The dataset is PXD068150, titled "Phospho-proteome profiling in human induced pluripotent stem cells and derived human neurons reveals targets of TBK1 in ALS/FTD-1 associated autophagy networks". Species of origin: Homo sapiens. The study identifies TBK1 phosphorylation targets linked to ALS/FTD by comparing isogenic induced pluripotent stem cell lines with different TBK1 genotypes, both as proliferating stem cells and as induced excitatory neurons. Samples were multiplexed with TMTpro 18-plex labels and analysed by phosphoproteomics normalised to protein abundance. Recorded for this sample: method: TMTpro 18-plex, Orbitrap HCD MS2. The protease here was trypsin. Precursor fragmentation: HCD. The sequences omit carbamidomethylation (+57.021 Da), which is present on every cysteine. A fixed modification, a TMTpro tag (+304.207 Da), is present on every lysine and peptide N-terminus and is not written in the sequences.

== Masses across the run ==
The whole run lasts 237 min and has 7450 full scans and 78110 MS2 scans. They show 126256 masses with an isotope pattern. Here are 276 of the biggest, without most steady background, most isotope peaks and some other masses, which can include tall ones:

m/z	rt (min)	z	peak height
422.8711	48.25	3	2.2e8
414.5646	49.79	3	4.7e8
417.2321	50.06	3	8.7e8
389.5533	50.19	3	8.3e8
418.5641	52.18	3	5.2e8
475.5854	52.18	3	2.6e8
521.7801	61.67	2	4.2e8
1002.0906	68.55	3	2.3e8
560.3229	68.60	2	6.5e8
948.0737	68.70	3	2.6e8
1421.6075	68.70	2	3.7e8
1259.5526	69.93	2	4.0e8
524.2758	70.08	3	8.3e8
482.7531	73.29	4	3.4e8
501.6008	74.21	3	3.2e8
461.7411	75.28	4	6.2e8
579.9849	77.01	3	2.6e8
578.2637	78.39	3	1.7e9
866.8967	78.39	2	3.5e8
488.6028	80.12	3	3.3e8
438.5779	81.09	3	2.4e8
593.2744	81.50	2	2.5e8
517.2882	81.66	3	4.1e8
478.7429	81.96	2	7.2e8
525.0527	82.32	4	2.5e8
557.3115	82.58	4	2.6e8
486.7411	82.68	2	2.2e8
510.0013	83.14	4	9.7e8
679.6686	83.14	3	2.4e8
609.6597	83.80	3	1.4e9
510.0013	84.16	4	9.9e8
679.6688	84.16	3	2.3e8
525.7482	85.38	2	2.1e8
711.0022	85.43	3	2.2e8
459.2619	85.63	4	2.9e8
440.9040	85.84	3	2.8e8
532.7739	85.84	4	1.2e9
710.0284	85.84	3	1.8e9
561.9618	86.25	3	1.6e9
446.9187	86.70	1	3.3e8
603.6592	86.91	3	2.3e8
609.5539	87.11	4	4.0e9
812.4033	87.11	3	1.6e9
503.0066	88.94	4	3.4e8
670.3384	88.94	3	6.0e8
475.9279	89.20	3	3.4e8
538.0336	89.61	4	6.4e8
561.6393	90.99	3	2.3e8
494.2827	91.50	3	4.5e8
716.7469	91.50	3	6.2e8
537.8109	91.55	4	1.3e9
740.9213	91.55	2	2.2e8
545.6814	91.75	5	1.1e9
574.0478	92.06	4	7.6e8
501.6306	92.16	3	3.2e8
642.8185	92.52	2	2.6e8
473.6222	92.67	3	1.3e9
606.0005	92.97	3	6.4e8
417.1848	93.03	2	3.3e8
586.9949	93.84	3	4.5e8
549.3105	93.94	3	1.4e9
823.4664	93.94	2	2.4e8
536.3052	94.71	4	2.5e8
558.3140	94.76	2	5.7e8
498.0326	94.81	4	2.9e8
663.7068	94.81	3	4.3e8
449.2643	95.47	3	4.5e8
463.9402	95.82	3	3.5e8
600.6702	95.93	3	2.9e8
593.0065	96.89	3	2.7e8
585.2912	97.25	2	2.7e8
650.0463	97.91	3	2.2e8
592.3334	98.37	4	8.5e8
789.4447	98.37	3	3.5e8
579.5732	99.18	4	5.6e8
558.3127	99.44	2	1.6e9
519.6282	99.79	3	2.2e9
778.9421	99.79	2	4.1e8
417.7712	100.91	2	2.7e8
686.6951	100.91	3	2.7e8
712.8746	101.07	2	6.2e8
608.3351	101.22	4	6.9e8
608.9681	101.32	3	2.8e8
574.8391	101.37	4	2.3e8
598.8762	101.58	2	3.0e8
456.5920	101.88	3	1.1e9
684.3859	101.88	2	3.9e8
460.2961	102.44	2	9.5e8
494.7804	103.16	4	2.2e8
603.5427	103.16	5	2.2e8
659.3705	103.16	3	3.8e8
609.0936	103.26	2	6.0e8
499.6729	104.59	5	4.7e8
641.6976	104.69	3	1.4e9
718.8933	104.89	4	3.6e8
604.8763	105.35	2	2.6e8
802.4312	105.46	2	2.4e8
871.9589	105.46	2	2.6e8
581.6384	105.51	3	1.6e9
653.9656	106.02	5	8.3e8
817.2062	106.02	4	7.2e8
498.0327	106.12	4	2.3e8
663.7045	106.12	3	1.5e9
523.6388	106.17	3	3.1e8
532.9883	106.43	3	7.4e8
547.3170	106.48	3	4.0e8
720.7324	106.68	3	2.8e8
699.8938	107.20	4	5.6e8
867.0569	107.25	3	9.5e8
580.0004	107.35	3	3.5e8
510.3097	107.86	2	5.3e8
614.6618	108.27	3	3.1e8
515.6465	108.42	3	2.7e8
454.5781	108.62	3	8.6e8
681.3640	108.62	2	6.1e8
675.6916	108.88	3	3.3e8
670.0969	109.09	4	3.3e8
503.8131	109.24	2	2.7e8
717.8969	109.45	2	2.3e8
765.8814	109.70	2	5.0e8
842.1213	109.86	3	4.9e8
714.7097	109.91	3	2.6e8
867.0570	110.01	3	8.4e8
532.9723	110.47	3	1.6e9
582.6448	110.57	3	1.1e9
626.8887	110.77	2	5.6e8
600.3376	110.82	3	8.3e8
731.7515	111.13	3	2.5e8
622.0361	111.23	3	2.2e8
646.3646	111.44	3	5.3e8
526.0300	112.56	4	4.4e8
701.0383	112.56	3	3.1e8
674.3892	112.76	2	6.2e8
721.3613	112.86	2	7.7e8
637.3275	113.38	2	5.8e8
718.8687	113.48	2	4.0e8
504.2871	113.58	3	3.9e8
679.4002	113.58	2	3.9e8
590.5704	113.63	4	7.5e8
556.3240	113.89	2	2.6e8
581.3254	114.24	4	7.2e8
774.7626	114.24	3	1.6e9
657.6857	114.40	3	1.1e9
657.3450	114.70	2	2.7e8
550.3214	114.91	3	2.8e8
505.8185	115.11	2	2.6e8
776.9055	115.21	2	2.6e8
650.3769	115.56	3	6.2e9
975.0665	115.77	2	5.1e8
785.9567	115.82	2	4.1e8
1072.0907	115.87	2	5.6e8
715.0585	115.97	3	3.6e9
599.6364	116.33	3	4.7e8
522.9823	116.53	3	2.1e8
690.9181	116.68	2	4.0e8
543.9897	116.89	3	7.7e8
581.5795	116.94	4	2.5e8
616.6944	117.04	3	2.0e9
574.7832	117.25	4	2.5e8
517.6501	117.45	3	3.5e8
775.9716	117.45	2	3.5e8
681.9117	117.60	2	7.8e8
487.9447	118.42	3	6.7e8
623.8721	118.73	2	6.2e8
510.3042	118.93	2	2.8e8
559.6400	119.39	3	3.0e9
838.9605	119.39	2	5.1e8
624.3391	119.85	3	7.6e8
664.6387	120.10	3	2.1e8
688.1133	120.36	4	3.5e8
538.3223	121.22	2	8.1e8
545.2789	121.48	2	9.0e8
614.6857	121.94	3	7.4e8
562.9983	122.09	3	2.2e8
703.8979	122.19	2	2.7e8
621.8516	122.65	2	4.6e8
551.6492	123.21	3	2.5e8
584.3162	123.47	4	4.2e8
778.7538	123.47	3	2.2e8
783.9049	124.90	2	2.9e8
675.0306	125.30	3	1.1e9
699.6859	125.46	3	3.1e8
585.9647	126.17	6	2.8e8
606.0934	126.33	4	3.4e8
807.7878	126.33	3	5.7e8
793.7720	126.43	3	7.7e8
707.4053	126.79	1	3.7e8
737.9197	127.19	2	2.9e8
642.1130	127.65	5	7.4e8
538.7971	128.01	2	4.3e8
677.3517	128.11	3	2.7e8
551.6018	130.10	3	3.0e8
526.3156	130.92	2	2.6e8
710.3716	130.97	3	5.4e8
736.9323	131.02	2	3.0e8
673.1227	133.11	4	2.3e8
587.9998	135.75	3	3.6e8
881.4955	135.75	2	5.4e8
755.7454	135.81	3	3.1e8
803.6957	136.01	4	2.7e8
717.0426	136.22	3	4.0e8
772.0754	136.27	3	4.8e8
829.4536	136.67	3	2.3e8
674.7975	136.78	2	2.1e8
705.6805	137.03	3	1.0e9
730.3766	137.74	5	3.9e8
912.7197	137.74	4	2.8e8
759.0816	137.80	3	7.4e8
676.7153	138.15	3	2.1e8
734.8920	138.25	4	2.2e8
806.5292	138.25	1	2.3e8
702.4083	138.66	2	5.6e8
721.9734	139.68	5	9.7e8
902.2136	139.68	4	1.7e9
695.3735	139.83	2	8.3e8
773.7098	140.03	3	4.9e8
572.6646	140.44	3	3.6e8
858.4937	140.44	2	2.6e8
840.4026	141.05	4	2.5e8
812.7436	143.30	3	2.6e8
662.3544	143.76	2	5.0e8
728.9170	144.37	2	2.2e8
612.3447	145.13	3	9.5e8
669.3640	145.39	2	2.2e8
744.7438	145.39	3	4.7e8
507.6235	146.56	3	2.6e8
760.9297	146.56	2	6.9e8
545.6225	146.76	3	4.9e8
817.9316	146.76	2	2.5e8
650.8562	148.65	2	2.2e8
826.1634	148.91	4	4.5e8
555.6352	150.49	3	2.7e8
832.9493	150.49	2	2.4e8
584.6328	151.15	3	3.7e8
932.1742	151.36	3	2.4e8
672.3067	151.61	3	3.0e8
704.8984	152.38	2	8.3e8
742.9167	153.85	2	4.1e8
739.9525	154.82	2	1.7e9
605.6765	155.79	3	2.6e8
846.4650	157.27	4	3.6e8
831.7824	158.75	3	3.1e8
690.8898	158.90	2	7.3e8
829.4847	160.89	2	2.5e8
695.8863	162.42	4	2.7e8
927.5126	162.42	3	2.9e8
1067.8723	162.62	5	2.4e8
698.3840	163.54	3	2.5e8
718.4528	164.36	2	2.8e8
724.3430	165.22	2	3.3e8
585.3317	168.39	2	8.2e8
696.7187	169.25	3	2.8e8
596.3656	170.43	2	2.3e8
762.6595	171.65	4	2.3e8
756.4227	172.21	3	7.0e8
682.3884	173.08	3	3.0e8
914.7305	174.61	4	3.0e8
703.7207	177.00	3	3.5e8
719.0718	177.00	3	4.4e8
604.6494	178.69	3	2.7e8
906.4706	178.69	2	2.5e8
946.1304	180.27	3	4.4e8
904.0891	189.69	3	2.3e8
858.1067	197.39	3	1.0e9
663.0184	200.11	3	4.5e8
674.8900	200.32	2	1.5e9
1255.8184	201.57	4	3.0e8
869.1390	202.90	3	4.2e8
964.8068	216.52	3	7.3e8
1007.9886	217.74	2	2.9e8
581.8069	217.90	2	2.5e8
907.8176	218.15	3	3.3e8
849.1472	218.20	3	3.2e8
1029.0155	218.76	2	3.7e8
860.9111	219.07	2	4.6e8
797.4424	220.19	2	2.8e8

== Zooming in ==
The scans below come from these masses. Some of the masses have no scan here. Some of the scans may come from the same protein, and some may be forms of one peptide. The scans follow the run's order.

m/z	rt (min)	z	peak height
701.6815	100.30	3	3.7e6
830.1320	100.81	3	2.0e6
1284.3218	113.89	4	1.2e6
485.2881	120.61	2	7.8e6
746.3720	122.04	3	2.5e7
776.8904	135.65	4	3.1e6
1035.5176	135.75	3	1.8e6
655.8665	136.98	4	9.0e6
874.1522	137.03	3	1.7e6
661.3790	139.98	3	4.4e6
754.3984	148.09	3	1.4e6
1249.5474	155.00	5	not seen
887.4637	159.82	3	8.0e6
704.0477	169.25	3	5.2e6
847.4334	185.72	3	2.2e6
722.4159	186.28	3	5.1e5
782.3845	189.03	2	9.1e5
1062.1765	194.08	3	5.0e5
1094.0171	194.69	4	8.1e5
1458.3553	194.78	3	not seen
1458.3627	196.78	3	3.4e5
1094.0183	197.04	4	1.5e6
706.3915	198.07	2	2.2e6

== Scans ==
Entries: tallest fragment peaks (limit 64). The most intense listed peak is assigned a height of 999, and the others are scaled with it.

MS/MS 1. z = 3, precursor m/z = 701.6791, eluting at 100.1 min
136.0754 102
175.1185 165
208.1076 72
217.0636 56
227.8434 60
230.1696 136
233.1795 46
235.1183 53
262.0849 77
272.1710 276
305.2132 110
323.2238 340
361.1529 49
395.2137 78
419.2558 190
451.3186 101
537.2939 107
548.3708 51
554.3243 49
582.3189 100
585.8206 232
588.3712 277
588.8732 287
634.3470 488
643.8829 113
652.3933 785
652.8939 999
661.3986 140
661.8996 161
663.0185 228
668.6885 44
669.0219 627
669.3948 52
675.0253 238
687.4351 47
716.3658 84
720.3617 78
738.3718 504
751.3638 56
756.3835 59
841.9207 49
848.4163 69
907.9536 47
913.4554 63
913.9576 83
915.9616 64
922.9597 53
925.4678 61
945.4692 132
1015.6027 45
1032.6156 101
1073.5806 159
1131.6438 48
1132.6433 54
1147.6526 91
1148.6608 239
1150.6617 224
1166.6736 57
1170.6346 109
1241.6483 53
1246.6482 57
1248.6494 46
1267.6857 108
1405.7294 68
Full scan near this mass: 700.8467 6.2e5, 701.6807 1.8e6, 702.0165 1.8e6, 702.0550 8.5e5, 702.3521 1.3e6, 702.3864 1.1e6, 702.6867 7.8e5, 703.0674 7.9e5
Sequence: no confident match

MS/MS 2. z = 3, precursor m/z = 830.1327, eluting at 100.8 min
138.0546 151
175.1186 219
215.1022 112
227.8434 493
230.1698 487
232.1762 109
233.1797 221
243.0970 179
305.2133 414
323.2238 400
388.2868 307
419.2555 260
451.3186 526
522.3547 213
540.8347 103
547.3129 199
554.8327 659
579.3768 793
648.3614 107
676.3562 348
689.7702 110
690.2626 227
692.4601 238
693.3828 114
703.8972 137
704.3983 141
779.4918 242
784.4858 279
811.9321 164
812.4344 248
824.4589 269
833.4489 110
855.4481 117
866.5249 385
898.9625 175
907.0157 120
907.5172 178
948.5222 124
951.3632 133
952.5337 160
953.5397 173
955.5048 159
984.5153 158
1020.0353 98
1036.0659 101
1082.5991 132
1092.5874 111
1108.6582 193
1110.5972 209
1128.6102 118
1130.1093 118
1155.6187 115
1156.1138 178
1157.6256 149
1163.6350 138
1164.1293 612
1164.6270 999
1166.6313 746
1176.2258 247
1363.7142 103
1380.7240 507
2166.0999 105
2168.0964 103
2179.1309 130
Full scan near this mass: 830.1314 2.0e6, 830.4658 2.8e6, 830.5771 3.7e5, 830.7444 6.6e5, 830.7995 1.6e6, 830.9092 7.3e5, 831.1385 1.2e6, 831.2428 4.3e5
Sequence: NQEKPSNSESSLGAK
Match probability: 99%
Interpreted peaks: 305.2133 = whole tag, 419.2555 = b1+, 451.3186 = y1+, 522.3547 = y2+, 547.3129 = b2+, 554.8327 = b4++, 579.3768 = y3+, 648.3614 = a3+, 676.3562 = b3+, 692.4601 = y4+, 703.8972 = b7++, 704.3983 = b7++ 13C, 779.4918 = y5+, 811.9321 = b9++, 812.4344 = b9++ 13C, 824.4589 = precursor-NH3+++, 855.4481 = b10++, 866.5249 = y6+, 898.9625 = b11++, 907.0157 = y12++, 907.5172 = y12++ 13C, 955.5048 = b12++, 1082.5991 = y8+, 1108.6582 = b4+, 1380.7240 = y11+

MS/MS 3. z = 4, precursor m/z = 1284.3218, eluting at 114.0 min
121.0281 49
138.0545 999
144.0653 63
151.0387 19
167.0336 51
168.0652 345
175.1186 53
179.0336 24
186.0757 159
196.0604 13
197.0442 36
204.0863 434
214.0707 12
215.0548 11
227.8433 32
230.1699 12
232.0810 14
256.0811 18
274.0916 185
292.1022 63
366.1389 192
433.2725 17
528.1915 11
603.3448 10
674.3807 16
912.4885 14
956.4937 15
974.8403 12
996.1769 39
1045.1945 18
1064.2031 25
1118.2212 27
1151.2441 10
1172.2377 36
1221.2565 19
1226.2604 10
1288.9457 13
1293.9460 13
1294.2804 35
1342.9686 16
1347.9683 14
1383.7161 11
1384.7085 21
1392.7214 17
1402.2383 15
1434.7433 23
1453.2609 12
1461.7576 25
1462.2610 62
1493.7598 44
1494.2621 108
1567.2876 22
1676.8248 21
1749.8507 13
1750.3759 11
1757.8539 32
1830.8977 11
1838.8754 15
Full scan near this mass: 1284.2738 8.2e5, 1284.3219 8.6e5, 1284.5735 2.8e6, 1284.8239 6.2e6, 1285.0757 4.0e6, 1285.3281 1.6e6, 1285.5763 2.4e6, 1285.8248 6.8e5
Sequence: unknown

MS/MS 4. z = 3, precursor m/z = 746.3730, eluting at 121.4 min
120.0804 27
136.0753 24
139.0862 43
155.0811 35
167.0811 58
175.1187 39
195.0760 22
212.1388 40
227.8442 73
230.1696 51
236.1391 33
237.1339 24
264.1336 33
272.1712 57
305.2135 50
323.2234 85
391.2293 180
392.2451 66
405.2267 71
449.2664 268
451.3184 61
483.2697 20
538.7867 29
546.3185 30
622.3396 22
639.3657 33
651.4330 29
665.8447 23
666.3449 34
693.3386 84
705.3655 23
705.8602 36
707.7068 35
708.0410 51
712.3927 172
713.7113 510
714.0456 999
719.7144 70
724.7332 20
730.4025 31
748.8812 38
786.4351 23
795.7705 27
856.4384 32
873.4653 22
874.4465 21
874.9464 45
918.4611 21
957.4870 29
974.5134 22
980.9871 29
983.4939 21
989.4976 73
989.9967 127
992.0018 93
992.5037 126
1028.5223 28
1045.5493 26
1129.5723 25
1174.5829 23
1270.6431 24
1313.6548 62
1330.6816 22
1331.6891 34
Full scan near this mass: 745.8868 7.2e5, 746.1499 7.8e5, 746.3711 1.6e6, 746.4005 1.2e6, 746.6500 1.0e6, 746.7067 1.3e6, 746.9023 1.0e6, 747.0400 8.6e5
Sequence: SGPPS(ph)PPSTATSFGGPRPR
Match probability: 98%
Interpreted peaks: 120.0804 = imm(F), 175.1187 = y1+, 272.1712 = y2+, 305.2135 = whole tag, 392.2451 = b1+, 449.2664 = b2+, 546.3185 = b3+, 622.3396 = y6-NH3+, 639.3657 = y6+, 665.8447 = y13++, 666.3449 = y13++ 13C, 705.3655 = y14-H2O++, 705.8602 = y14-NH3++, 712.3927 = b5-H3PO4+, 713.7113 = precursor-H3PO4+++, 714.0456 = precursor-H3PO4+++ 13C, 748.8812 = y15-H3PO4++, 786.4351 = y7+, 856.4384 = y8-NH3+, 873.4653 = y8+, 874.4465 = y18-H3PO4++, 957.4870 = y9-NH3+, 974.5134 = y9+, 1028.5223 = y10-NH3+, 1045.5493 = y10+, 1129.5723 = y11-NH3+, 1313.6548 = y13-NH3+, 1330.6816 = y13+, 1331.6891 = y13+ 13C

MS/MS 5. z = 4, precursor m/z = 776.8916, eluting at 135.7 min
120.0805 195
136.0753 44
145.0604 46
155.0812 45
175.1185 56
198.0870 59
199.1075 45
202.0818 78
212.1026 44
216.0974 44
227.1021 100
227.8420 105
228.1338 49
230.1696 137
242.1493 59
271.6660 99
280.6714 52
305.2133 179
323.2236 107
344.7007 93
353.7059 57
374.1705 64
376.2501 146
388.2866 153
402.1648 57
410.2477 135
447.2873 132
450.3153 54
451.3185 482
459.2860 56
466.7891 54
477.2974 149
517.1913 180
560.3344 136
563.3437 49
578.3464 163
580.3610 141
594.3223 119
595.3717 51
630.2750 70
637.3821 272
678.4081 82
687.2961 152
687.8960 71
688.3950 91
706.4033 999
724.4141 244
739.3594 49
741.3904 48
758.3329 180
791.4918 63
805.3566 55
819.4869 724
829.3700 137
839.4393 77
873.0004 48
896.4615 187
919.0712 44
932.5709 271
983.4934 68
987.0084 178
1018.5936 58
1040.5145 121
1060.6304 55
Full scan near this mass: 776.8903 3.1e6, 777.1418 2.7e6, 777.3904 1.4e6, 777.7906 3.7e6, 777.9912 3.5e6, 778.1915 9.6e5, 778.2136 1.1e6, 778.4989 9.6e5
Sequence: ATTQLIQSNLSNNM(ox)NNGSGDSGEK
Match probability: 99%
Interpreted peaks: 145.0604 = int GS, 198.0870 = int QS-H2O, 202.0818 = int SN, 216.0974 = int QS, 228.1338 = int NL, 242.1493 = int QL, 305.2133 = whole tag, 353.7059 = y4-H2O++, 376.2501 = b1+, 451.3185 = y1+, 459.2860 = b2-H2O+, 477.2974 = b2+, 560.3344 = b3-H2O+, 578.3464 = b3+, 580.3610 = y2+, 637.3821 = y3+, 678.4081 = a4+, 688.3950 = b4-H2O+, 706.4033 = b4+, 724.4141 = y4+, 791.4918 = a5+, 819.4869 = b5+, 839.4393 = y5+, 896.4615 = y6+, 932.5709 = b6+, 983.4934 = y7+, 1040.5145 = y8+, 1060.6304 = b7+

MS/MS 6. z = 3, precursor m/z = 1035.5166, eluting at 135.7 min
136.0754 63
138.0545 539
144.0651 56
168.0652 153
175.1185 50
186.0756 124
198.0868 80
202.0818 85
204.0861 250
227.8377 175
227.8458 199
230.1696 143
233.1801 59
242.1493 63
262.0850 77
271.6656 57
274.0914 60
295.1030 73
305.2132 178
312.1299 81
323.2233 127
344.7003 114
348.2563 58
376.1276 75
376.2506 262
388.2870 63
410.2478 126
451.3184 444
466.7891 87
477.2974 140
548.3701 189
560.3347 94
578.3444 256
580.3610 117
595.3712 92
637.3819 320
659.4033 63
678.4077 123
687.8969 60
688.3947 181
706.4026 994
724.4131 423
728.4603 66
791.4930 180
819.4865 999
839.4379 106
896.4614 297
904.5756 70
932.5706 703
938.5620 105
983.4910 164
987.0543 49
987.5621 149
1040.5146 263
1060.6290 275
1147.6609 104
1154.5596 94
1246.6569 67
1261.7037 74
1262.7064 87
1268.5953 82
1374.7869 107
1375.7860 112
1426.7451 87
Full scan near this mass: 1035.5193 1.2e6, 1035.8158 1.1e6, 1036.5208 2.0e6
Same neutral mass as scan 5, in a different charge state and at about the same time. Shared peaks include scan 5's y1+, y2+, y3+, y4+, y5+, y6+, y7+ and y8+.
Sequence: ATTQLIQSNLSNNM(ox)NNGSGDSGEK
Match probability: 99%
Interpreted peaks: 202.0818 = int SN, 242.1493 = int QL, 262.0850 = int NM(ox), 305.2132 = whole tag, 348.2563 = a1+, 376.1276 = int NNM(ox), 376.2506 = b1+, 451.3184 = y1+, 477.2974 = b2+, 560.3347 = b3-H2O+, 578.3444 = b3+, 580.3610 = y2+, 637.3819 = y3+, 678.4077 = a4+, 688.3947 = b4-H2O+, 706.4026 = b4+, 724.4131 = y4+, 791.4930 = a5+, 819.4865 = b5+, 839.4379 = y5+, 896.4614 = y6+, 904.5756 = a6+, 932.5706 = b6+, 983.4910 = y7+, 1040.5146 = y8+, 1060.6290 = b7+, 1147.6609 = b8+, 1154.5596 = y9+, 1261.7037 = b9+, 1262.7064 = b9+ 13C, 1268.5953 = y10+, 1374.7869 = b10+, 1375.7860 = b10+ 13C

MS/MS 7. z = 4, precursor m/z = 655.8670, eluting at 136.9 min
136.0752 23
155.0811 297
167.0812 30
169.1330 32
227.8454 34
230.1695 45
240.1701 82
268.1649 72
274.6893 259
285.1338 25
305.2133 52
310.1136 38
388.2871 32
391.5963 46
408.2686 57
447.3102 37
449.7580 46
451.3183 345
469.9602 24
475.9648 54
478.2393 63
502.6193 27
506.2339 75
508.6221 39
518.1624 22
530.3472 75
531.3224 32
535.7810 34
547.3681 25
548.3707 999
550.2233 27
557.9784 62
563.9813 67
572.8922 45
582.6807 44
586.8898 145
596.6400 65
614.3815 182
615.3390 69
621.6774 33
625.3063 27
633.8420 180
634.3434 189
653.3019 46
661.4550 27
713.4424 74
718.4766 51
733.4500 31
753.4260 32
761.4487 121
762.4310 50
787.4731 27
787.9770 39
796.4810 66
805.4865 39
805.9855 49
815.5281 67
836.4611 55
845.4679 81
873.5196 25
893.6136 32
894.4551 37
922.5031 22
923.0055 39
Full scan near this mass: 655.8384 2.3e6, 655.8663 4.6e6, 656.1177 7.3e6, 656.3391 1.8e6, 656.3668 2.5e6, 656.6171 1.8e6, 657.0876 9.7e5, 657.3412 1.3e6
Sequence: KRPS(ph)LPSS(ph)PSPGLPK
Match probability: 75%
Not ruled out: KRPS(ph)LPS(ph)SPSPGLPK [20%]
These differ only in where the modification sits.
Interpreted peaks (best match): 155.0811 = int PG, 268.1649 = int PGL, 274.6893 = y2++, 305.2133 = whole tag, 408.2686 = y5++, 447.3102 = b2++, 451.3183 = y1+, 530.3472 = b4-H3PO4++, 548.3707 = y2+, 586.8898 = b5-H3PO4++, 661.4550 = y3+, 718.4766 = y4+, 762.4310 = b8-H3PO4++, 815.5281 = y5+, 893.6136 = b2+, 894.4551 = b10-H2O++

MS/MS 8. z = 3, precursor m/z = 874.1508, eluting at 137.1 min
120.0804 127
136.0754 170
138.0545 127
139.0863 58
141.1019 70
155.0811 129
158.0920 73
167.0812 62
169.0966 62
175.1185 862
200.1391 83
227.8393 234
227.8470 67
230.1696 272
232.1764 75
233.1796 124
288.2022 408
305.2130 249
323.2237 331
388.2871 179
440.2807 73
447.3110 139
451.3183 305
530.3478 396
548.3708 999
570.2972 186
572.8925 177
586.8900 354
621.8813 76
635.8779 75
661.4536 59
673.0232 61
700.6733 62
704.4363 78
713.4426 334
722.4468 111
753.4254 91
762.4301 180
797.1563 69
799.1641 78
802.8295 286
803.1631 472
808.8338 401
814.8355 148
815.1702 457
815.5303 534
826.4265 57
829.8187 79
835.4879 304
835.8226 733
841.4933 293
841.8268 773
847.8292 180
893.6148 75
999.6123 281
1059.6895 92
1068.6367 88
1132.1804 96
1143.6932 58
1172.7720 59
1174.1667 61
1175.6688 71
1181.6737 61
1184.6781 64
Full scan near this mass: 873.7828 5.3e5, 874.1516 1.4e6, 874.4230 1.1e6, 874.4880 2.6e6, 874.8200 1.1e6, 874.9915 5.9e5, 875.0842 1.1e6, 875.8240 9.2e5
Sequence: KRPS(ph)LPSS(ph)PSPGLPK
Match probability: 90%
Not ruled out: KRPS(ph)LPS(ph)SPSPGLPK [10%]
These differ only in where the modification sits.
Interpreted peaks (best match): 305.2130 = whole tag, 447.3110 = b2++, 451.3183 = y1+, 530.3478 = b4-H3PO4++, 548.3708 = y2+, 586.8900 = b5-H3PO4++, 635.8779 = b5++, 661.4536 = y3+, 762.4301 = b8-H3PO4++, 815.5303 = y5+, 841.4933 = precursor-H3PO4+++, 841.8268 = precursor-H3PO4+++ 13C, 893.6148 = b2+, 999.6123 = y7+, 1059.6895 = b4-H3PO4+, 1068.6367 = y8-H3PO4+, 1172.7720 = b5-H3PO4+

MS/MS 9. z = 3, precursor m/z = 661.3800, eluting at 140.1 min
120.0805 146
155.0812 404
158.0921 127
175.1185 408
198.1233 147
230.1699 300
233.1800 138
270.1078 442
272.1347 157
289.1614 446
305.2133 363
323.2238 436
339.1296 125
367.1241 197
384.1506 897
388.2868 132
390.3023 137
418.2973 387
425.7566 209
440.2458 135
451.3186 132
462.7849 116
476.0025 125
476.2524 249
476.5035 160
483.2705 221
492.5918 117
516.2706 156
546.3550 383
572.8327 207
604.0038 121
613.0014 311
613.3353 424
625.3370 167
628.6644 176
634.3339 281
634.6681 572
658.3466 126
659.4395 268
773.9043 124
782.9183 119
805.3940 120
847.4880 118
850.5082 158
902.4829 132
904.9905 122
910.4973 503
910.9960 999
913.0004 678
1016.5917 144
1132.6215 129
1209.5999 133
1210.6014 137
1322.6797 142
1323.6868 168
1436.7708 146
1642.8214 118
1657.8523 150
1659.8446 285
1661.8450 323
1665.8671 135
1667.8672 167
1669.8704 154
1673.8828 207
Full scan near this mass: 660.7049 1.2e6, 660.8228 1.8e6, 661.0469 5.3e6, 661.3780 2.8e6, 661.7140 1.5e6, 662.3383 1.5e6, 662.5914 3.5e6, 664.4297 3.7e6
Sequence: LQLLEDDKENR as its M+1 isotope
Match probability: 90%
Interpreted peaks: 158.0921 = y1-NH3+, 175.1185 = y1+, 272.1347 = y2-NH3+, 289.1614 = y2+, 305.2133 = whole tag, 390.3023 = a1+, 418.2973 = b1+, 425.7566 = y4++, 483.2705 = y5++, 546.3550 = b2+, 659.4395 = b3+, 773.9043 = y10-NH3++, 850.5082 = y4+, 1016.5917 = b6+, 1209.5999 = y7+, 1210.6014 = y7+ 13C, 1322.6797 = y8+, 1323.6868 = y8+ 13C

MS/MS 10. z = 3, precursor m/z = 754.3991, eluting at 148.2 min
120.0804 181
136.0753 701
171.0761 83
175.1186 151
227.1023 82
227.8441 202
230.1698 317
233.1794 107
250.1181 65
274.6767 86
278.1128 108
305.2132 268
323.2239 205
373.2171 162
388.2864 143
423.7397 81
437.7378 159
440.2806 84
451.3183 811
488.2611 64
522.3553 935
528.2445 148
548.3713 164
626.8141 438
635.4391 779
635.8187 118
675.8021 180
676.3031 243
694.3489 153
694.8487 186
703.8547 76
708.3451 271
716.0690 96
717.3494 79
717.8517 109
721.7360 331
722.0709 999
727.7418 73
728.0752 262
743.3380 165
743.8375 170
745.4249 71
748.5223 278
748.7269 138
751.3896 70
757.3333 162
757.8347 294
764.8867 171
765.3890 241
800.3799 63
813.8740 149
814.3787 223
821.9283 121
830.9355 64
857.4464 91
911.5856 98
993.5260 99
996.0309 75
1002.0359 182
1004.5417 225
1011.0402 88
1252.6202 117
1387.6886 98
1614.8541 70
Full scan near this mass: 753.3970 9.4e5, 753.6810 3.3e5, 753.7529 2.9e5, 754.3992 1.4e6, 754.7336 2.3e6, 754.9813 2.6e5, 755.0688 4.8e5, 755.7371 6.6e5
Sequence: SRQS(ph)ETYNYLLAK
Match probability: 95%
Interpreted peaks: 136.0753 = imm(Y), 250.1181 = int YN-CO, 274.6767 = b2++, 278.1128 = int YN, 305.2132 = whole tag, 373.2171 = b4-H3PO4++, 437.7378 = b5-H3PO4++, 451.3183 = y1+, 488.2611 = b6-H3PO4++, 522.3553 = y2+, 528.2445 = b6-H2O++, 626.8141 = b8-H3PO4++, 635.4391 = y3+, 675.8021 = b8++, 676.3031 = b8++ 13C, 708.3451 = b9-H3PO4++, 721.7360 = precursor-H3PO4+++, 745.4249 = b4-H3PO4+, 748.5223 = y4+, 748.7269 = precursor-NH3+++, 757.3333 = b9++, 757.8347 = b9++ 13C, 764.8867 = b10-H3PO4++, 765.3890 = b10-H3PO4++ 13C, 813.8740 = b10++, 814.3787 = b10++ 13C, 911.5856 = y5+, 1252.6202 = b8-H3PO4+

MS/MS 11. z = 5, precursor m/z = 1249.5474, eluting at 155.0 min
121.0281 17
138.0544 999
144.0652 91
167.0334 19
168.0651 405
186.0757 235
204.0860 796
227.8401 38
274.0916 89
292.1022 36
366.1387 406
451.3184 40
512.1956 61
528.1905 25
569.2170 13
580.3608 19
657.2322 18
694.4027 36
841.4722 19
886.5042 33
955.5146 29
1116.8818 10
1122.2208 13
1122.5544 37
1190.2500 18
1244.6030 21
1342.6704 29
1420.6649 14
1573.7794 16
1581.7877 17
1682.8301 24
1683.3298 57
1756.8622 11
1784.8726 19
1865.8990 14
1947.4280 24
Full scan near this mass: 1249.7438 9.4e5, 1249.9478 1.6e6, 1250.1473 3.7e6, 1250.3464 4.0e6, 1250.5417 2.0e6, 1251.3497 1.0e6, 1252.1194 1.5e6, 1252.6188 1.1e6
Sequence: unassigned

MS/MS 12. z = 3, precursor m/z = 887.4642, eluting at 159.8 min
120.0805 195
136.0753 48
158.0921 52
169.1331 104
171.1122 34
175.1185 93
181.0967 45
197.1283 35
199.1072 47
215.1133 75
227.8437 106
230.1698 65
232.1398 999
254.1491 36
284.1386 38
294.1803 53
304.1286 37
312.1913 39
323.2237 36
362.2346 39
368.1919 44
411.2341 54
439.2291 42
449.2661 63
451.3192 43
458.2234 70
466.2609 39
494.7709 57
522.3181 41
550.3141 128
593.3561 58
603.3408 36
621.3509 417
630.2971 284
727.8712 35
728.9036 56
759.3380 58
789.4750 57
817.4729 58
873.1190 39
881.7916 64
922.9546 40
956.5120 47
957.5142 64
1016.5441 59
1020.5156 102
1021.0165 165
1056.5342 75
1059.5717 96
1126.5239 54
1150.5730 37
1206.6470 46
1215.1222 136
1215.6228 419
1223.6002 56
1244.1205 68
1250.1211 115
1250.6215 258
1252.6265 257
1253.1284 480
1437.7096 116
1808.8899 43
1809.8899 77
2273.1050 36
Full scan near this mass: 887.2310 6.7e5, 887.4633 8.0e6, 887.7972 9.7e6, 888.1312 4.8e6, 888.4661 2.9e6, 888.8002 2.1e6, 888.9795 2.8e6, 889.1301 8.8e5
Sequence: GSTAPVGGGAFPTIVEREPWDGR
Match probability: 99%
Interpreted peaks: 120.0805 = imm(F), 158.0921 = y1-NH3+, 169.1331 = int PV-CO, 171.1122 = int PT-CO, 175.1185 = y1+, 181.0967 = int PT-H2O, 197.1283 = int PV, 199.1072 = int PT, 215.1133 = y2-NH3+, 232.1398 = y2+, 254.1491 = int PVG, 284.1386 = int PW, 294.1803 = int PTI-H2O, 312.1913 = int PTI, 362.2346 = b1+, 368.1919 = int PVGGG, 439.2291 = int PVGGGA, 449.2661 = b2+, 458.2234 = y7++, 522.3181 = a3+, 550.3141 = b3+, 593.3561 = a4+, 603.3408 = b4-H2O+, 621.3509 = b4+, 630.2971 = y5+, 727.8712 = y12++, 759.3380 = y6+, 789.4750 = a6+, 817.4729 = b6+, 881.7916 = precursor-NH3+++, 1020.5156 = y19++, 1021.0165 = y19++ 13C, 1059.5717 = b10+, 1126.5239 = y9-NH3+, 1206.6470 = b11+, 1215.1222 = b21++, 1437.7096 = y12-NH3+

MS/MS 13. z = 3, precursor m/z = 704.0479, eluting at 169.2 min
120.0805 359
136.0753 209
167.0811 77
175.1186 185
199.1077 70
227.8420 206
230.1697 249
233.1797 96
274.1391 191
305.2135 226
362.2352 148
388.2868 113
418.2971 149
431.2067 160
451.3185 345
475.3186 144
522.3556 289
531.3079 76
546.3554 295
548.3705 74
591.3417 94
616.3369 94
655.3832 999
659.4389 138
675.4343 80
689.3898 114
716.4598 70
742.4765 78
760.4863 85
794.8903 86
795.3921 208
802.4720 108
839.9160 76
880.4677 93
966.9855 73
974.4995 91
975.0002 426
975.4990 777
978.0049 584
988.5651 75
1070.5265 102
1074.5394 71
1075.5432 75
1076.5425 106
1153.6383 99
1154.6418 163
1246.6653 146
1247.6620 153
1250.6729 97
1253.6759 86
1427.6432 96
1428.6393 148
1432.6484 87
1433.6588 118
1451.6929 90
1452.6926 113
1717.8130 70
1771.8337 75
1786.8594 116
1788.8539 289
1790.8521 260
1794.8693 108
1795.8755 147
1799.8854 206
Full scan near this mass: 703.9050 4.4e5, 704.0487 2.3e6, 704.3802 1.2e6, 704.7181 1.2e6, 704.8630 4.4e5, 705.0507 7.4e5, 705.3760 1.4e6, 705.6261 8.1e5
Sequence: GLAITFVSDENDAK and a sodium ion in place of a proton (+21.982 Da), position not fixed by the fragments
Match probability: 90%
Interpreted peaks: 120.0805 = imm(F), 305.2135 = whole tag, 362.2352 = b1+, 451.3185 = y1+, 475.3186 = b2+, 522.3556 = y2+, 546.3554 = b3+, 659.4389 = b4+, 742.4765 = b5-H2O+, 760.4863 = b5+, 880.4677 = y5+, 1451.6929 = y10+, 1452.6926 = y10+ 13C

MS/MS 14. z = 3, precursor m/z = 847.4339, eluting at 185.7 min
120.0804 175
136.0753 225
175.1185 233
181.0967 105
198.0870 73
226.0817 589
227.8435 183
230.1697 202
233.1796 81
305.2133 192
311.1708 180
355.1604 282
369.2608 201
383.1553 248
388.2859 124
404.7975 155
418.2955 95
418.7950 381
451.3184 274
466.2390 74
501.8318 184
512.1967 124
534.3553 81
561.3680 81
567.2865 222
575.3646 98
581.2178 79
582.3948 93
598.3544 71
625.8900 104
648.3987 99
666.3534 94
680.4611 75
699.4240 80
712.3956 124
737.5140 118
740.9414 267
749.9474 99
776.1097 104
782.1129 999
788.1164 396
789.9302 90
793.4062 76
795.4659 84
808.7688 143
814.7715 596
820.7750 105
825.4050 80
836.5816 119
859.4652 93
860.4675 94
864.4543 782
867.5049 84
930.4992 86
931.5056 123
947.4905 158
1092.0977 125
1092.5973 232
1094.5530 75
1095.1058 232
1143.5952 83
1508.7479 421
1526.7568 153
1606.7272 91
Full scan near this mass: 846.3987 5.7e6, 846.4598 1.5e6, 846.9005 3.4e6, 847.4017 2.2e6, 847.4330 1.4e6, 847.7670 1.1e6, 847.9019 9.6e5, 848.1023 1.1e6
Sequence: KVPS(ph)FTFT(ph)PTVTYQR
Match probability: 99%
Interpreted peaks: 120.0804 = imm(F), 136.0753 = imm(Y), 175.1185 = y1+, 305.2133 = whole tag, 369.2608 = b1++, 418.7950 = b2++, 466.2390 = y3+, 501.8318 = b4-H3PO4++, 567.2865 = y4+, 575.3646 = b5-H3PO4++, 625.8900 = b6-H3PO4++, 666.3534 = y5+, 699.4240 = b7-H3PO4++, 737.5140 = b1+, 789.9302 = b8-H3PO4++, 814.7715 = precursor-H3PO4+++, 836.5816 = b2+, 864.4543 = y7+, 947.4905 = y8-H3PO4+, 1094.5530 = y9-H3PO4+, 1606.7272 = y13-H3PO4+

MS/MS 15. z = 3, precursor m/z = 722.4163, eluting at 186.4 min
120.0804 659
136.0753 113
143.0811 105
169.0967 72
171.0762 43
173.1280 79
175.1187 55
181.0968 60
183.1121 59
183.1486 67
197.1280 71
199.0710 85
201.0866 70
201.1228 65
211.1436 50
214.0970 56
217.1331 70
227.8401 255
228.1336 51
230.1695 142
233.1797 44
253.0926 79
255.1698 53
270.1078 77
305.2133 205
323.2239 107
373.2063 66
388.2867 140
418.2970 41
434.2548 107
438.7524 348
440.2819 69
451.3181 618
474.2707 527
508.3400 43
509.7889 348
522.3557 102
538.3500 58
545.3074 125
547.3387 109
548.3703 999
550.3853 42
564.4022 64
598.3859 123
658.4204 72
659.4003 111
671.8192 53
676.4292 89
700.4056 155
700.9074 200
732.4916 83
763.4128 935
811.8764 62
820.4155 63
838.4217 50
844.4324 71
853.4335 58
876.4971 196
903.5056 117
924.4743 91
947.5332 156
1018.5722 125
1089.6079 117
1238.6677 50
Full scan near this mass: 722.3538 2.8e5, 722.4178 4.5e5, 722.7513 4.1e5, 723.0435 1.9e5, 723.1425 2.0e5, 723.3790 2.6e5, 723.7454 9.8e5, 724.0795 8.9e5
Sequence: EITDIAAAAESLQPK
Match probability: 99%
Interpreted peaks: 305.2133 = whole tag, 434.2548 = b1+, 451.3181 = y1+, 547.3387 = b2+, 548.3703 = y2+, 658.4204 = y3-H2O+, 659.4003 = y3-NH3+, 676.4292 = y3+, 763.4128 = b4+, 876.4971 = b5+, 947.5332 = b6+, 1018.5722 = b7+, 1089.6079 = b8+

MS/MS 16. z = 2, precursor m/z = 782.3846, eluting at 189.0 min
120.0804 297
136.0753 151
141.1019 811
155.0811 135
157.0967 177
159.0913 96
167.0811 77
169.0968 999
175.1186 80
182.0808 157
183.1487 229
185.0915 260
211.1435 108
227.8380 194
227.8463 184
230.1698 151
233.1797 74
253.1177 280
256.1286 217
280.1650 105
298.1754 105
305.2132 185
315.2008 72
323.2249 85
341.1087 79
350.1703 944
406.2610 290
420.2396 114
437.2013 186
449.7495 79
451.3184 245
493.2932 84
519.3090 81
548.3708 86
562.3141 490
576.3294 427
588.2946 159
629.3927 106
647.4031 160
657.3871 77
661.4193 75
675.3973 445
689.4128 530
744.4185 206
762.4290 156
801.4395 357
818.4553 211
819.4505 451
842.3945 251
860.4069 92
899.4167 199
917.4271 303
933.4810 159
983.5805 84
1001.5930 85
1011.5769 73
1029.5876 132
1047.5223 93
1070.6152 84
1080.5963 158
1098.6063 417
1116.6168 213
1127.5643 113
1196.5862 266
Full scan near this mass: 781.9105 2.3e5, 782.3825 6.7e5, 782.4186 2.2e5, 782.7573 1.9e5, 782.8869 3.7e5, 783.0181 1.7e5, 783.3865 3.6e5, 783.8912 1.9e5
Sequence: TSS(ph)ISGPLSPAY
Match probability: 98%
Interpreted peaks: 136.0753 = imm(Y), 182.0808 = y1+, 253.1177 = y2+, 256.1286 = int SPA, 280.1650 = int PLS-H2O, 298.1754 = int PLS, 305.2132 = whole tag, 350.1703 = y3+, 406.2610 = b1+, 437.2013 = y4+, 493.2932 = b2+, 562.3141 = b3-H3PO4+, 675.3973 = b4-H3PO4+, 762.4290 = b5-H3PO4+, 819.4505 = b6-H3PO4+, 842.3945 = b5-H2O+, 860.4069 = b5+, 899.4167 = b6-H2O+, 917.4271 = b6+, 1029.5876 = b8-H3PO4+, 1116.6168 = b9-H3PO4+, 1127.5643 = b8+, 1196.5862 = b9-H2O+

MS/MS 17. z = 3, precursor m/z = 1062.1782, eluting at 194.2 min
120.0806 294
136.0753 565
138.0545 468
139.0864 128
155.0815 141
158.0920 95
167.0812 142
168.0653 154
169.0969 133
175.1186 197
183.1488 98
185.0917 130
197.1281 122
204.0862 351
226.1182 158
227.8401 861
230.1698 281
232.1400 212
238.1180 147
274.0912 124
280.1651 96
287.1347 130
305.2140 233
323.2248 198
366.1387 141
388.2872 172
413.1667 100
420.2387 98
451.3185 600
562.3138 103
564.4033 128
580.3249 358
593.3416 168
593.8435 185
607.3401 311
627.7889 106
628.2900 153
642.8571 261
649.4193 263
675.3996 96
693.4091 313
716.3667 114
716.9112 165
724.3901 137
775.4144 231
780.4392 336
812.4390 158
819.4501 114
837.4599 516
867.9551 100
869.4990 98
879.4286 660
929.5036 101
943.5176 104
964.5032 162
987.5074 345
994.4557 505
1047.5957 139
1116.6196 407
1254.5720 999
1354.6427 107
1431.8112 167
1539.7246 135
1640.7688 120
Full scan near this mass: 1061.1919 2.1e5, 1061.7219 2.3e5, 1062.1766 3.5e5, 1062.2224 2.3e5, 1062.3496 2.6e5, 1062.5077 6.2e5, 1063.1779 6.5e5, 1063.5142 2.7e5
Sequence: TSSISGPLS(ph)PAYTGQVPYNYNQLEGR as its M+1 isotope
Match probability: 80%
Not ruled out: TSSISGPLSPAYTGQVPY(ph)N(deam)YNQLEGR [5%]
Interpreted peaks (best match): 136.0753 = imm(Y), 158.0920 = y1-NH3+, 175.1186 = y1+, 232.1400 = y2+, 287.1347 = int TGQ, 305.2140 = whole tag, 562.3138 = b3-H2O+, 580.3249 = b3+, 675.3996 = b4-H2O+, 693.4091 = b4+, 716.3667 = y6+, 780.4392 = b5+, 819.4501 = b6-H2O+, 837.4599 = b6+, 879.4286 = y7+, 1047.5957 = b8+, 1116.6196 = b9-H3PO4+

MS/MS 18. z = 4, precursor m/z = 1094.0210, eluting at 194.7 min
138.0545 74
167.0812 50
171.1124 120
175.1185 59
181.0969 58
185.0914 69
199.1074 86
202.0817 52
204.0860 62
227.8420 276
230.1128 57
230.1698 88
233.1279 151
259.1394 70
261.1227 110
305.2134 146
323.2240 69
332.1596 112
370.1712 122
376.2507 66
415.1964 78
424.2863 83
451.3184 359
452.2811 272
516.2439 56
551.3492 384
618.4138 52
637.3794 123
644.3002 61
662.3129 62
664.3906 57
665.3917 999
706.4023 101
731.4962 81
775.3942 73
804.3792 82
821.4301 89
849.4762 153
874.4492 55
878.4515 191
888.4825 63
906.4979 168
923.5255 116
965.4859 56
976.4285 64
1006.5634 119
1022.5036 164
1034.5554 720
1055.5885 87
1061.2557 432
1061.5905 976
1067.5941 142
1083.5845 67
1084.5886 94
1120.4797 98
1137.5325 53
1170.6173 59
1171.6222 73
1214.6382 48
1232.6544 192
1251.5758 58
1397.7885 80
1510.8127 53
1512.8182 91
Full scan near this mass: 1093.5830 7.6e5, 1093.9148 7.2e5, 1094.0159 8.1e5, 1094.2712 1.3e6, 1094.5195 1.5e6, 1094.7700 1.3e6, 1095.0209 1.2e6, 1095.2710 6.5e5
Sequence: FVNPSGQPTPYATTQLIQSNLSNNM(ox)NN(deam)GSGDS(ph)GEK
Match probability: 85%
Interpreted peaks: 167.0812 = int PS-H2O, 171.1124 = int PT-CO, 181.0969 = int PT-H2O, 185.0914 = int PS, 199.1074 = int PT, 202.0817 = int SN, 230.1128 = int TQ, 233.1279 = int PY-CO, 261.1227 = int PY, 305.2134 = whole tag, 332.1596 = int PYA, 370.1712 = int PSGQ, 424.2863 = a1+, 451.3184 = y1+, 452.2811 = b1+, 551.3492 = b2+, 637.3794 = y3+, 662.3129 = int PYATTQ, 665.3917 = b3+, 706.4023 = y4-H3PO4+, 804.3792 = y4+, 821.4301 = y5-H3PO4+, 849.4762 = b5+, 878.4515 = y6-H3PO4+, 888.4825 = b6-H2O+, 906.4979 = b6+, 965.4859 = y7-H3PO4+, 976.4285 = y6+, 1006.5634 = a7+, 1022.5036 = y8-H3PO4+, 1034.5554 = b7+, 1120.4797 = y8+, 1137.5325 = y9-H3PO4+, 1214.6382 = b9-H2O+, 1232.6544 = b9+, 1251.5758 = y10-H3PO4+

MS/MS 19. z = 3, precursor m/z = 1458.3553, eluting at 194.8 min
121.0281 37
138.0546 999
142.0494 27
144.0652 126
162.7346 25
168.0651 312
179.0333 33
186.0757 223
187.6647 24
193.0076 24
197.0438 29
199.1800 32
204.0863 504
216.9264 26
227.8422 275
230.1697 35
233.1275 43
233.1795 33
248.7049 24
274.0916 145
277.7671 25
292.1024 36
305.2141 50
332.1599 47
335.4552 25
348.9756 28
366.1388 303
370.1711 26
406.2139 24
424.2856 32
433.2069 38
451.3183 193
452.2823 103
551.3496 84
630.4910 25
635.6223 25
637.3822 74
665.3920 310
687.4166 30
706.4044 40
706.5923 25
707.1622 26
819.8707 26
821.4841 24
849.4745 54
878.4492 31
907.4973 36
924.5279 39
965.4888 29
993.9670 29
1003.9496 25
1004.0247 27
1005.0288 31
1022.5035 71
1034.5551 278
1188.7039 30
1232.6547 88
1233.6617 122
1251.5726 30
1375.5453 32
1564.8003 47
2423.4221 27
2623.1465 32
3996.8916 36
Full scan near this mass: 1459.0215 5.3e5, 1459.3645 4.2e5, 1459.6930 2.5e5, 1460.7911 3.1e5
Sequence: FVNPSGQPTPYATTQLIQSNLSNNM(ox)NNGSGDS(ph)GEK as its M+1 isotope
Match probability: 50%
Not ruled out: FVNPSGQPTPYATTQLIQS(ph)NLSNNM(ox)NN(deam)GSGDSGEK [10%]; FVNPSGQPTPYATTQLIQSNLSNNM(ox)NNGS(ph)GDSGEK as its M+1 isotope [5%]; FVNPSGQPTPYATTQLIQS(ph)NLSNN(deam)M(ox)NNGSGDSGEK [5%]
Interpreted peaks (best match): 305.2141 = whole tag, 332.1599 = int PYA, 370.1711 = int PSGQ, 424.2856 = a1+, 433.2069 = int TPYA, 451.3183 = y1+, 452.2823 = b1+, 551.3496 = b2+, 637.3822 = y3+, 665.3920 = b3+, 706.4044 = y4-H3PO4+, 821.4841 = a5+, 849.4745 = b5+, 878.4492 = y6-H3PO4+, 965.4888 = y7-H3PO4+, 1022.5035 = y8-H3PO4+, 1034.5551 = b7+, 1232.6547 = b9+, 1233.6617 = b9+ 13C

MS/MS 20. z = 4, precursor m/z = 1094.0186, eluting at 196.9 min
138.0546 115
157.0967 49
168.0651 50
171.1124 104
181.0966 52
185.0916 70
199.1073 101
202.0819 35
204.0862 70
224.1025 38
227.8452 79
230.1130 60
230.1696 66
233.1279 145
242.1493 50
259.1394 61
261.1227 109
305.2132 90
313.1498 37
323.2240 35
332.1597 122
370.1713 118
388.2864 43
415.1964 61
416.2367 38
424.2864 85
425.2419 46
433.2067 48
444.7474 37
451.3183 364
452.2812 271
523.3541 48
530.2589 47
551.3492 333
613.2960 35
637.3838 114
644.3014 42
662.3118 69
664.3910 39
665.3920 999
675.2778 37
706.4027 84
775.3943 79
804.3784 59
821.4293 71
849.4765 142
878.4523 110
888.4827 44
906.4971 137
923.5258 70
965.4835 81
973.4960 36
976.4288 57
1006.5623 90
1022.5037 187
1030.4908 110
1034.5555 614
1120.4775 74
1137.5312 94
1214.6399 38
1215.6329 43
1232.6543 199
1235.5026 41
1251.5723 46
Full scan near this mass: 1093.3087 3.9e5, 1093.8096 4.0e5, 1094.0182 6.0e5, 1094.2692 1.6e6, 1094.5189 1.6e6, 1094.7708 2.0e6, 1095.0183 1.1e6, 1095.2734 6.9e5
The same precursor as scan 18, but 2 min later. Shared peaks include scan 18's b6+, b7+, b9+, y1+, y3+, y4+, y6+ and y8+.
Sequence: FVNPSGQPTPYATTQLIQSNLSNNM(ox)NN(deam)GSGDS(ph)GEK
Match probability: 90%
Interpreted peaks: 157.0967 = int PS-CO, 171.1124 = int PT-CO, 181.0966 = int PT-H2O, 185.0916 = int PS, 199.1073 = int PT, 202.0819 = int SN, 230.1130 = int TQ, 233.1279 = int PY-CO, 242.1493 = int QL, 261.1227 = int PY, 305.2132 = whole tag, 332.1597 = int PYA, 370.1713 = int PSGQ, 424.2864 = a1+, 433.2067 = int TPYA, 451.3183 = y1+, 452.2812 = b1+, 523.3541 = a2+, 530.2589 = int PTPYA, 551.3492 = b2+, 637.3838 = y3+, 662.3118 = int PYATTQ, 665.3920 = b3+, 675.2778 = y10++, 706.4027 = y4-H3PO4+, 804.3784 = y4+, 821.4293 = y5-H3PO4+, 849.4765 = b5+, 878.4523 = y6-H3PO4+, 888.4827 = b6-H2O+, 906.4971 = b6+, 965.4835 = y7-H3PO4+, 976.4288 = y6+, 1006.5623 = a7+, 1022.5037 = y8-H3PO4+, 1034.5555 = b7+, 1120.4775 = y8+, 1137.5312 = y9-H3PO4+, 1214.6399 = b9-H2O+, 1215.6329 = b9-NH3+, 1232.6543 = b9+, 1235.5026 = y9+, 1251.5723 = y10-H3PO4+

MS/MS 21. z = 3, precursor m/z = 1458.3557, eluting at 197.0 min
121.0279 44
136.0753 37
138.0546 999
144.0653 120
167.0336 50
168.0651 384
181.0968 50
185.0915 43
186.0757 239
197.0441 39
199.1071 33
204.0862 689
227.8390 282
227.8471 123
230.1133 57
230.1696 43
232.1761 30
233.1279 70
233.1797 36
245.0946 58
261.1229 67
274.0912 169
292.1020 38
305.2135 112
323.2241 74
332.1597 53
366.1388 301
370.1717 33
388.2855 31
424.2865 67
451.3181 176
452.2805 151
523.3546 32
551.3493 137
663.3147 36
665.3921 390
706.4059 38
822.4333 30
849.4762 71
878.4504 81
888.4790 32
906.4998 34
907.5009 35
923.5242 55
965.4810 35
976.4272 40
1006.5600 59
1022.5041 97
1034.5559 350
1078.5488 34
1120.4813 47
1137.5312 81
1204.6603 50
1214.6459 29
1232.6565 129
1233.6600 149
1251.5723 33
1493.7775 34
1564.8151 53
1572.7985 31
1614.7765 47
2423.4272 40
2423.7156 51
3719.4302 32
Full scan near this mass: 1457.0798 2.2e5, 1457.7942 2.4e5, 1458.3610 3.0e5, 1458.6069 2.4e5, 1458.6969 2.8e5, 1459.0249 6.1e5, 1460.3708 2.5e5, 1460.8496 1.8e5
The same neutral mass as scan 20, at another charge and at about the same time. The peaks in common include that scan's b3+, b5+, b6+, b7+, b9+, y1+, y6+ and y8+.
Sequence: FVNPSGQPTPYATTQLIQSNLSNNM(ox)NN(deam)GSGDS(ph)GEK
Match probability: 90%
Interpreted peaks: 136.0753 = imm(Y), 305.2135 = whole tag, 332.1597 = int PYA, 370.1717 = int PSGQ, 424.2865 = a1+, 451.3181 = y1+, 452.2805 = b1+, 523.3546 = a2+, 551.3493 = b2+, 665.3921 = b3+, 706.4059 = y4-H3PO4+, 849.4762 = b5+, 878.4504 = y6-H3PO4+, 888.4790 = b6-H2O+, 906.4998 = b6+, 907.5009 = b6+ 13C, 965.4810 = y7-H3PO4+, 976.4272 = y6+, 1006.5600 = a7+, 1022.5041 = y8-H3PO4+, 1034.5559 = b7+, 1120.4813 = y8+, 1137.5312 = y9-H3PO4+, 1204.6603 = a9+, 1214.6459 = b9-H2O+, 1232.6565 = b9+, 1233.6600 = b9+ 13C, 1251.5723 = y10-H3PO4+

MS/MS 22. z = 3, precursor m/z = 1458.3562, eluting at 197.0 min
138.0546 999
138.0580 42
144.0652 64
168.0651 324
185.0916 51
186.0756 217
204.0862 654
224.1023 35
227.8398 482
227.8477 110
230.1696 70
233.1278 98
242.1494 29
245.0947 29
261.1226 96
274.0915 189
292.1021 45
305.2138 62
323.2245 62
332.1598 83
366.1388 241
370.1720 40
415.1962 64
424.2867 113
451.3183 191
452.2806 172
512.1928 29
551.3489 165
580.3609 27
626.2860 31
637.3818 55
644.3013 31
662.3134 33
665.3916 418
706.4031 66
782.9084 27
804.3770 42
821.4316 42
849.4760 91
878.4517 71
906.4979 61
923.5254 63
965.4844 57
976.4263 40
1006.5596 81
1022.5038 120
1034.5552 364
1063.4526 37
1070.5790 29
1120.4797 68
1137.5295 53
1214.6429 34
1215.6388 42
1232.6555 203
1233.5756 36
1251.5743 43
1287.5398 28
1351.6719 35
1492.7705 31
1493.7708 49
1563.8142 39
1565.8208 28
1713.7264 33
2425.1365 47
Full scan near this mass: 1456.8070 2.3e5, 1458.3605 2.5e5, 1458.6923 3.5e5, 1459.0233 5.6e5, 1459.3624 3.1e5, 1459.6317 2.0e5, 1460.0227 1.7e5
The same neutral mass as scan 20, at another charge and at about the same time. Shared peaks include that scan's b6+, b7+, b9+, y1+, y3+, y4+, y6+ and y8+.
Sequence: FVNPSGQPTPYATTQLIQSNLSNNM(ox)NN(deam)GSGDS(ph)GEK
Match probability: 90%
Interpreted peaks: 305.2138 = whole tag, 332.1598 = int PYA, 370.1720 = int PSGQ, 424.2867 = a1+, 451.3183 = y1+, 452.2806 = b1+, 551.3489 = b2+, 580.3609 = y2+, 626.2860 = y10-H3PO4++, 637.3818 = y3+, 662.3134 = int PYATTQ, 665.3916 = b3+, 706.4031 = y4-H3PO4+, 804.3770 = y4+, 821.4316 = y5-H3PO4+, 849.4760 = b5+, 878.4517 = y6-H3PO4+, 906.4979 = b6+, 965.4844 = y7-H3PO4+, 976.4263 = y6+, 1006.5596 = a7+, 1022.5038 = y8-H3PO4+, 1034.5552 = b7+, 1063.4526 = y7+, 1120.4797 = y8+, 1137.5295 = y9-H3PO4+, 1214.6429 = b9-H2O+, 1215.6388 = b9-NH3+, 1232.6555 = b9+, 1251.5743 = y10-H3PO4+, 1492.7705 = b11+, 1493.7708 = b11+ 13C, 1563.8142 = b12+, 1713.7264 = y14-H3PO4+

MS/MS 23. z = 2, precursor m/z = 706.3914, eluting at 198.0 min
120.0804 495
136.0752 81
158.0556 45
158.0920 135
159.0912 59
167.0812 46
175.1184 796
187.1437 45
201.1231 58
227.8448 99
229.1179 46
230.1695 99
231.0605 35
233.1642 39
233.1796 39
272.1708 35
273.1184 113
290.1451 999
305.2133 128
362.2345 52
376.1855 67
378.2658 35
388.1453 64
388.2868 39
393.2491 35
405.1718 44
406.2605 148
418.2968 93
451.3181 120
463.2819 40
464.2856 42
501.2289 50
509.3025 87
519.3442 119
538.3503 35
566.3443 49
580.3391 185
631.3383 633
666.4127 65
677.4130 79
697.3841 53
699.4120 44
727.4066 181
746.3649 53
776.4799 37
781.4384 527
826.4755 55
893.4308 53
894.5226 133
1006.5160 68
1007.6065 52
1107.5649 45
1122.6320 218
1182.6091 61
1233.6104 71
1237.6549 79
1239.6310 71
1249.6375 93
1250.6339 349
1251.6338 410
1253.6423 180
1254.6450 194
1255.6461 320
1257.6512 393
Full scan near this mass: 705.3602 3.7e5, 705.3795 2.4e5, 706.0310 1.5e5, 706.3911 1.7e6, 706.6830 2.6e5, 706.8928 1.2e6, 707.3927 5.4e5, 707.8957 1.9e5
Sequence: TLFDILDDR
Match probability: 99%
Interpreted peaks: 120.0804 = imm(F), 158.0920 = y1-NH3+, 175.1184 = y1+, 201.1231 = int DI-CO, 229.1179 = int DI, 231.0605 = int DD, 273.1184 = y2-NH3+, 290.1451 = y2+, 305.2133 = whole tag, 376.1855 = int LFD, 378.2658 = a1+, 388.1453 = y3-NH3+, 405.1718 = y3+, 406.2605 = b1+, 501.2289 = y4-NH3+, 519.3442 = b2+, 631.3383 = y5+, 666.4127 = b3+, 697.3841 = precursor-H2O++, 746.3649 = y6+, 781.4384 = b4+, 893.4308 = y7+, 894.5226 = b5+, 1006.5160 = y8+, 1007.6065 = b6+, 1122.6320 = b7+, 1237.6549 = b8+

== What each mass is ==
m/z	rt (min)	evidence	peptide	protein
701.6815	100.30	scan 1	unknown	-
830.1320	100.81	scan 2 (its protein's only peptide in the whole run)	NQEKPSNSESSLGAK	NSRP1 (rests on one peptide)
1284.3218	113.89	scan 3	unknown	-
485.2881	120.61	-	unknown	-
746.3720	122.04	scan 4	SGPPS(ph)PPSTATSFGGPRPR	SRCAP
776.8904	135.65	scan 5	ATTQLIQSNLSNNM(ox)NNGSGDSGEK	ROBO1
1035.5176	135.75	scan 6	ATTQLIQSNLSNNM(ox)NNGSGDSGEK	ROBO1
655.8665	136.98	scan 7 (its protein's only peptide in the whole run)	KRPS(ph)LPSS(ph)PSPGLPK (site uncertain)	TGFB1I1 (rests on one peptide)
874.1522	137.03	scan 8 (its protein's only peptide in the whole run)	KRPS(ph)LPSS(ph)PSPGLPK (site uncertain)	TGFB1I1 (rests on one peptide)
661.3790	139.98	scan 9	LQLLEDDKENR as its M+1 isotope	-
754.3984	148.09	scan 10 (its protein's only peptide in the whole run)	SRQS(ph)ETYNYLLAK	PHAX (rests on one peptide)
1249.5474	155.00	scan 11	unknown	-
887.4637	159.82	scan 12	GSTAPVGGGAFPTIVEREPWDGR	PDIA6
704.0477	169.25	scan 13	GLAITFVSDENDAK with a sodium ion in place of a proton (+21.982 Da); the site is not settled	DDX39A (or a close relative)
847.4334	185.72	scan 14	KVPS(ph)FTFT(ph)PTVTYQR	ROBO1
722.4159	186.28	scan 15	EITDIAAAAESLQPK	SRCAP
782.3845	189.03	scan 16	TSS(ph)ISGPLSPAY	SPTBN1
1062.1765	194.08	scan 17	TSSISGPLS(ph)PAYTGQVPYNYNQLEGR as its M+1 isotope (modification uncertain)	SPTBN1
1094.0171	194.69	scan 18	FVNPSGQPTPYATTQLIQSNLSNNM(ox)NN(deam)GSGDS(ph)GEK	ROBO1
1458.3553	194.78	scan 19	FVNPSGQPTPYATTQLIQSNLSNNM(ox)NNGSGDS(ph)GEK as its M+1 isotope (only a guess)	ROBO1, if the peptide is right
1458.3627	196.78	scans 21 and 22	FVNPSGQPTPYATTQLIQSNLSNNM(ox)NN(deam)GSGDS(ph)GEK	ROBO1
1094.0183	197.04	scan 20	FVNPSGQPTPYATTQLIQSNLSNNM(ox)NN(deam)GSGDS(ph)GEK	ROBO1
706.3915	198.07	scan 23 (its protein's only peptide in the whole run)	TLFDILDDR	SAPCD2 (rests on one peptide)

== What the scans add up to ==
- Scans 4 and 15: 2 peptides of Helicase SRCAP (SRCAP, Q6ZRS2). These scans cover residues 583-597 and 1855-1873 of its 3230 residues.
- Scans 5, 6, 14, 18, 20, 21 and 22: 3 peptides of Roundabout homolog 1 (ROBO1, Q9Y6N7). These scans cover residues 937-951 and 1063-1097 of its 1651 residues. Scan 19 may belong here too.
- Scans 16 and 17: 2 peptides of Isoform 2 of Spectrin beta chain, non-erythrocytic 1 (SPTBN1, Q01082-3). These scans cover residues 6-31 of its 2155 residues.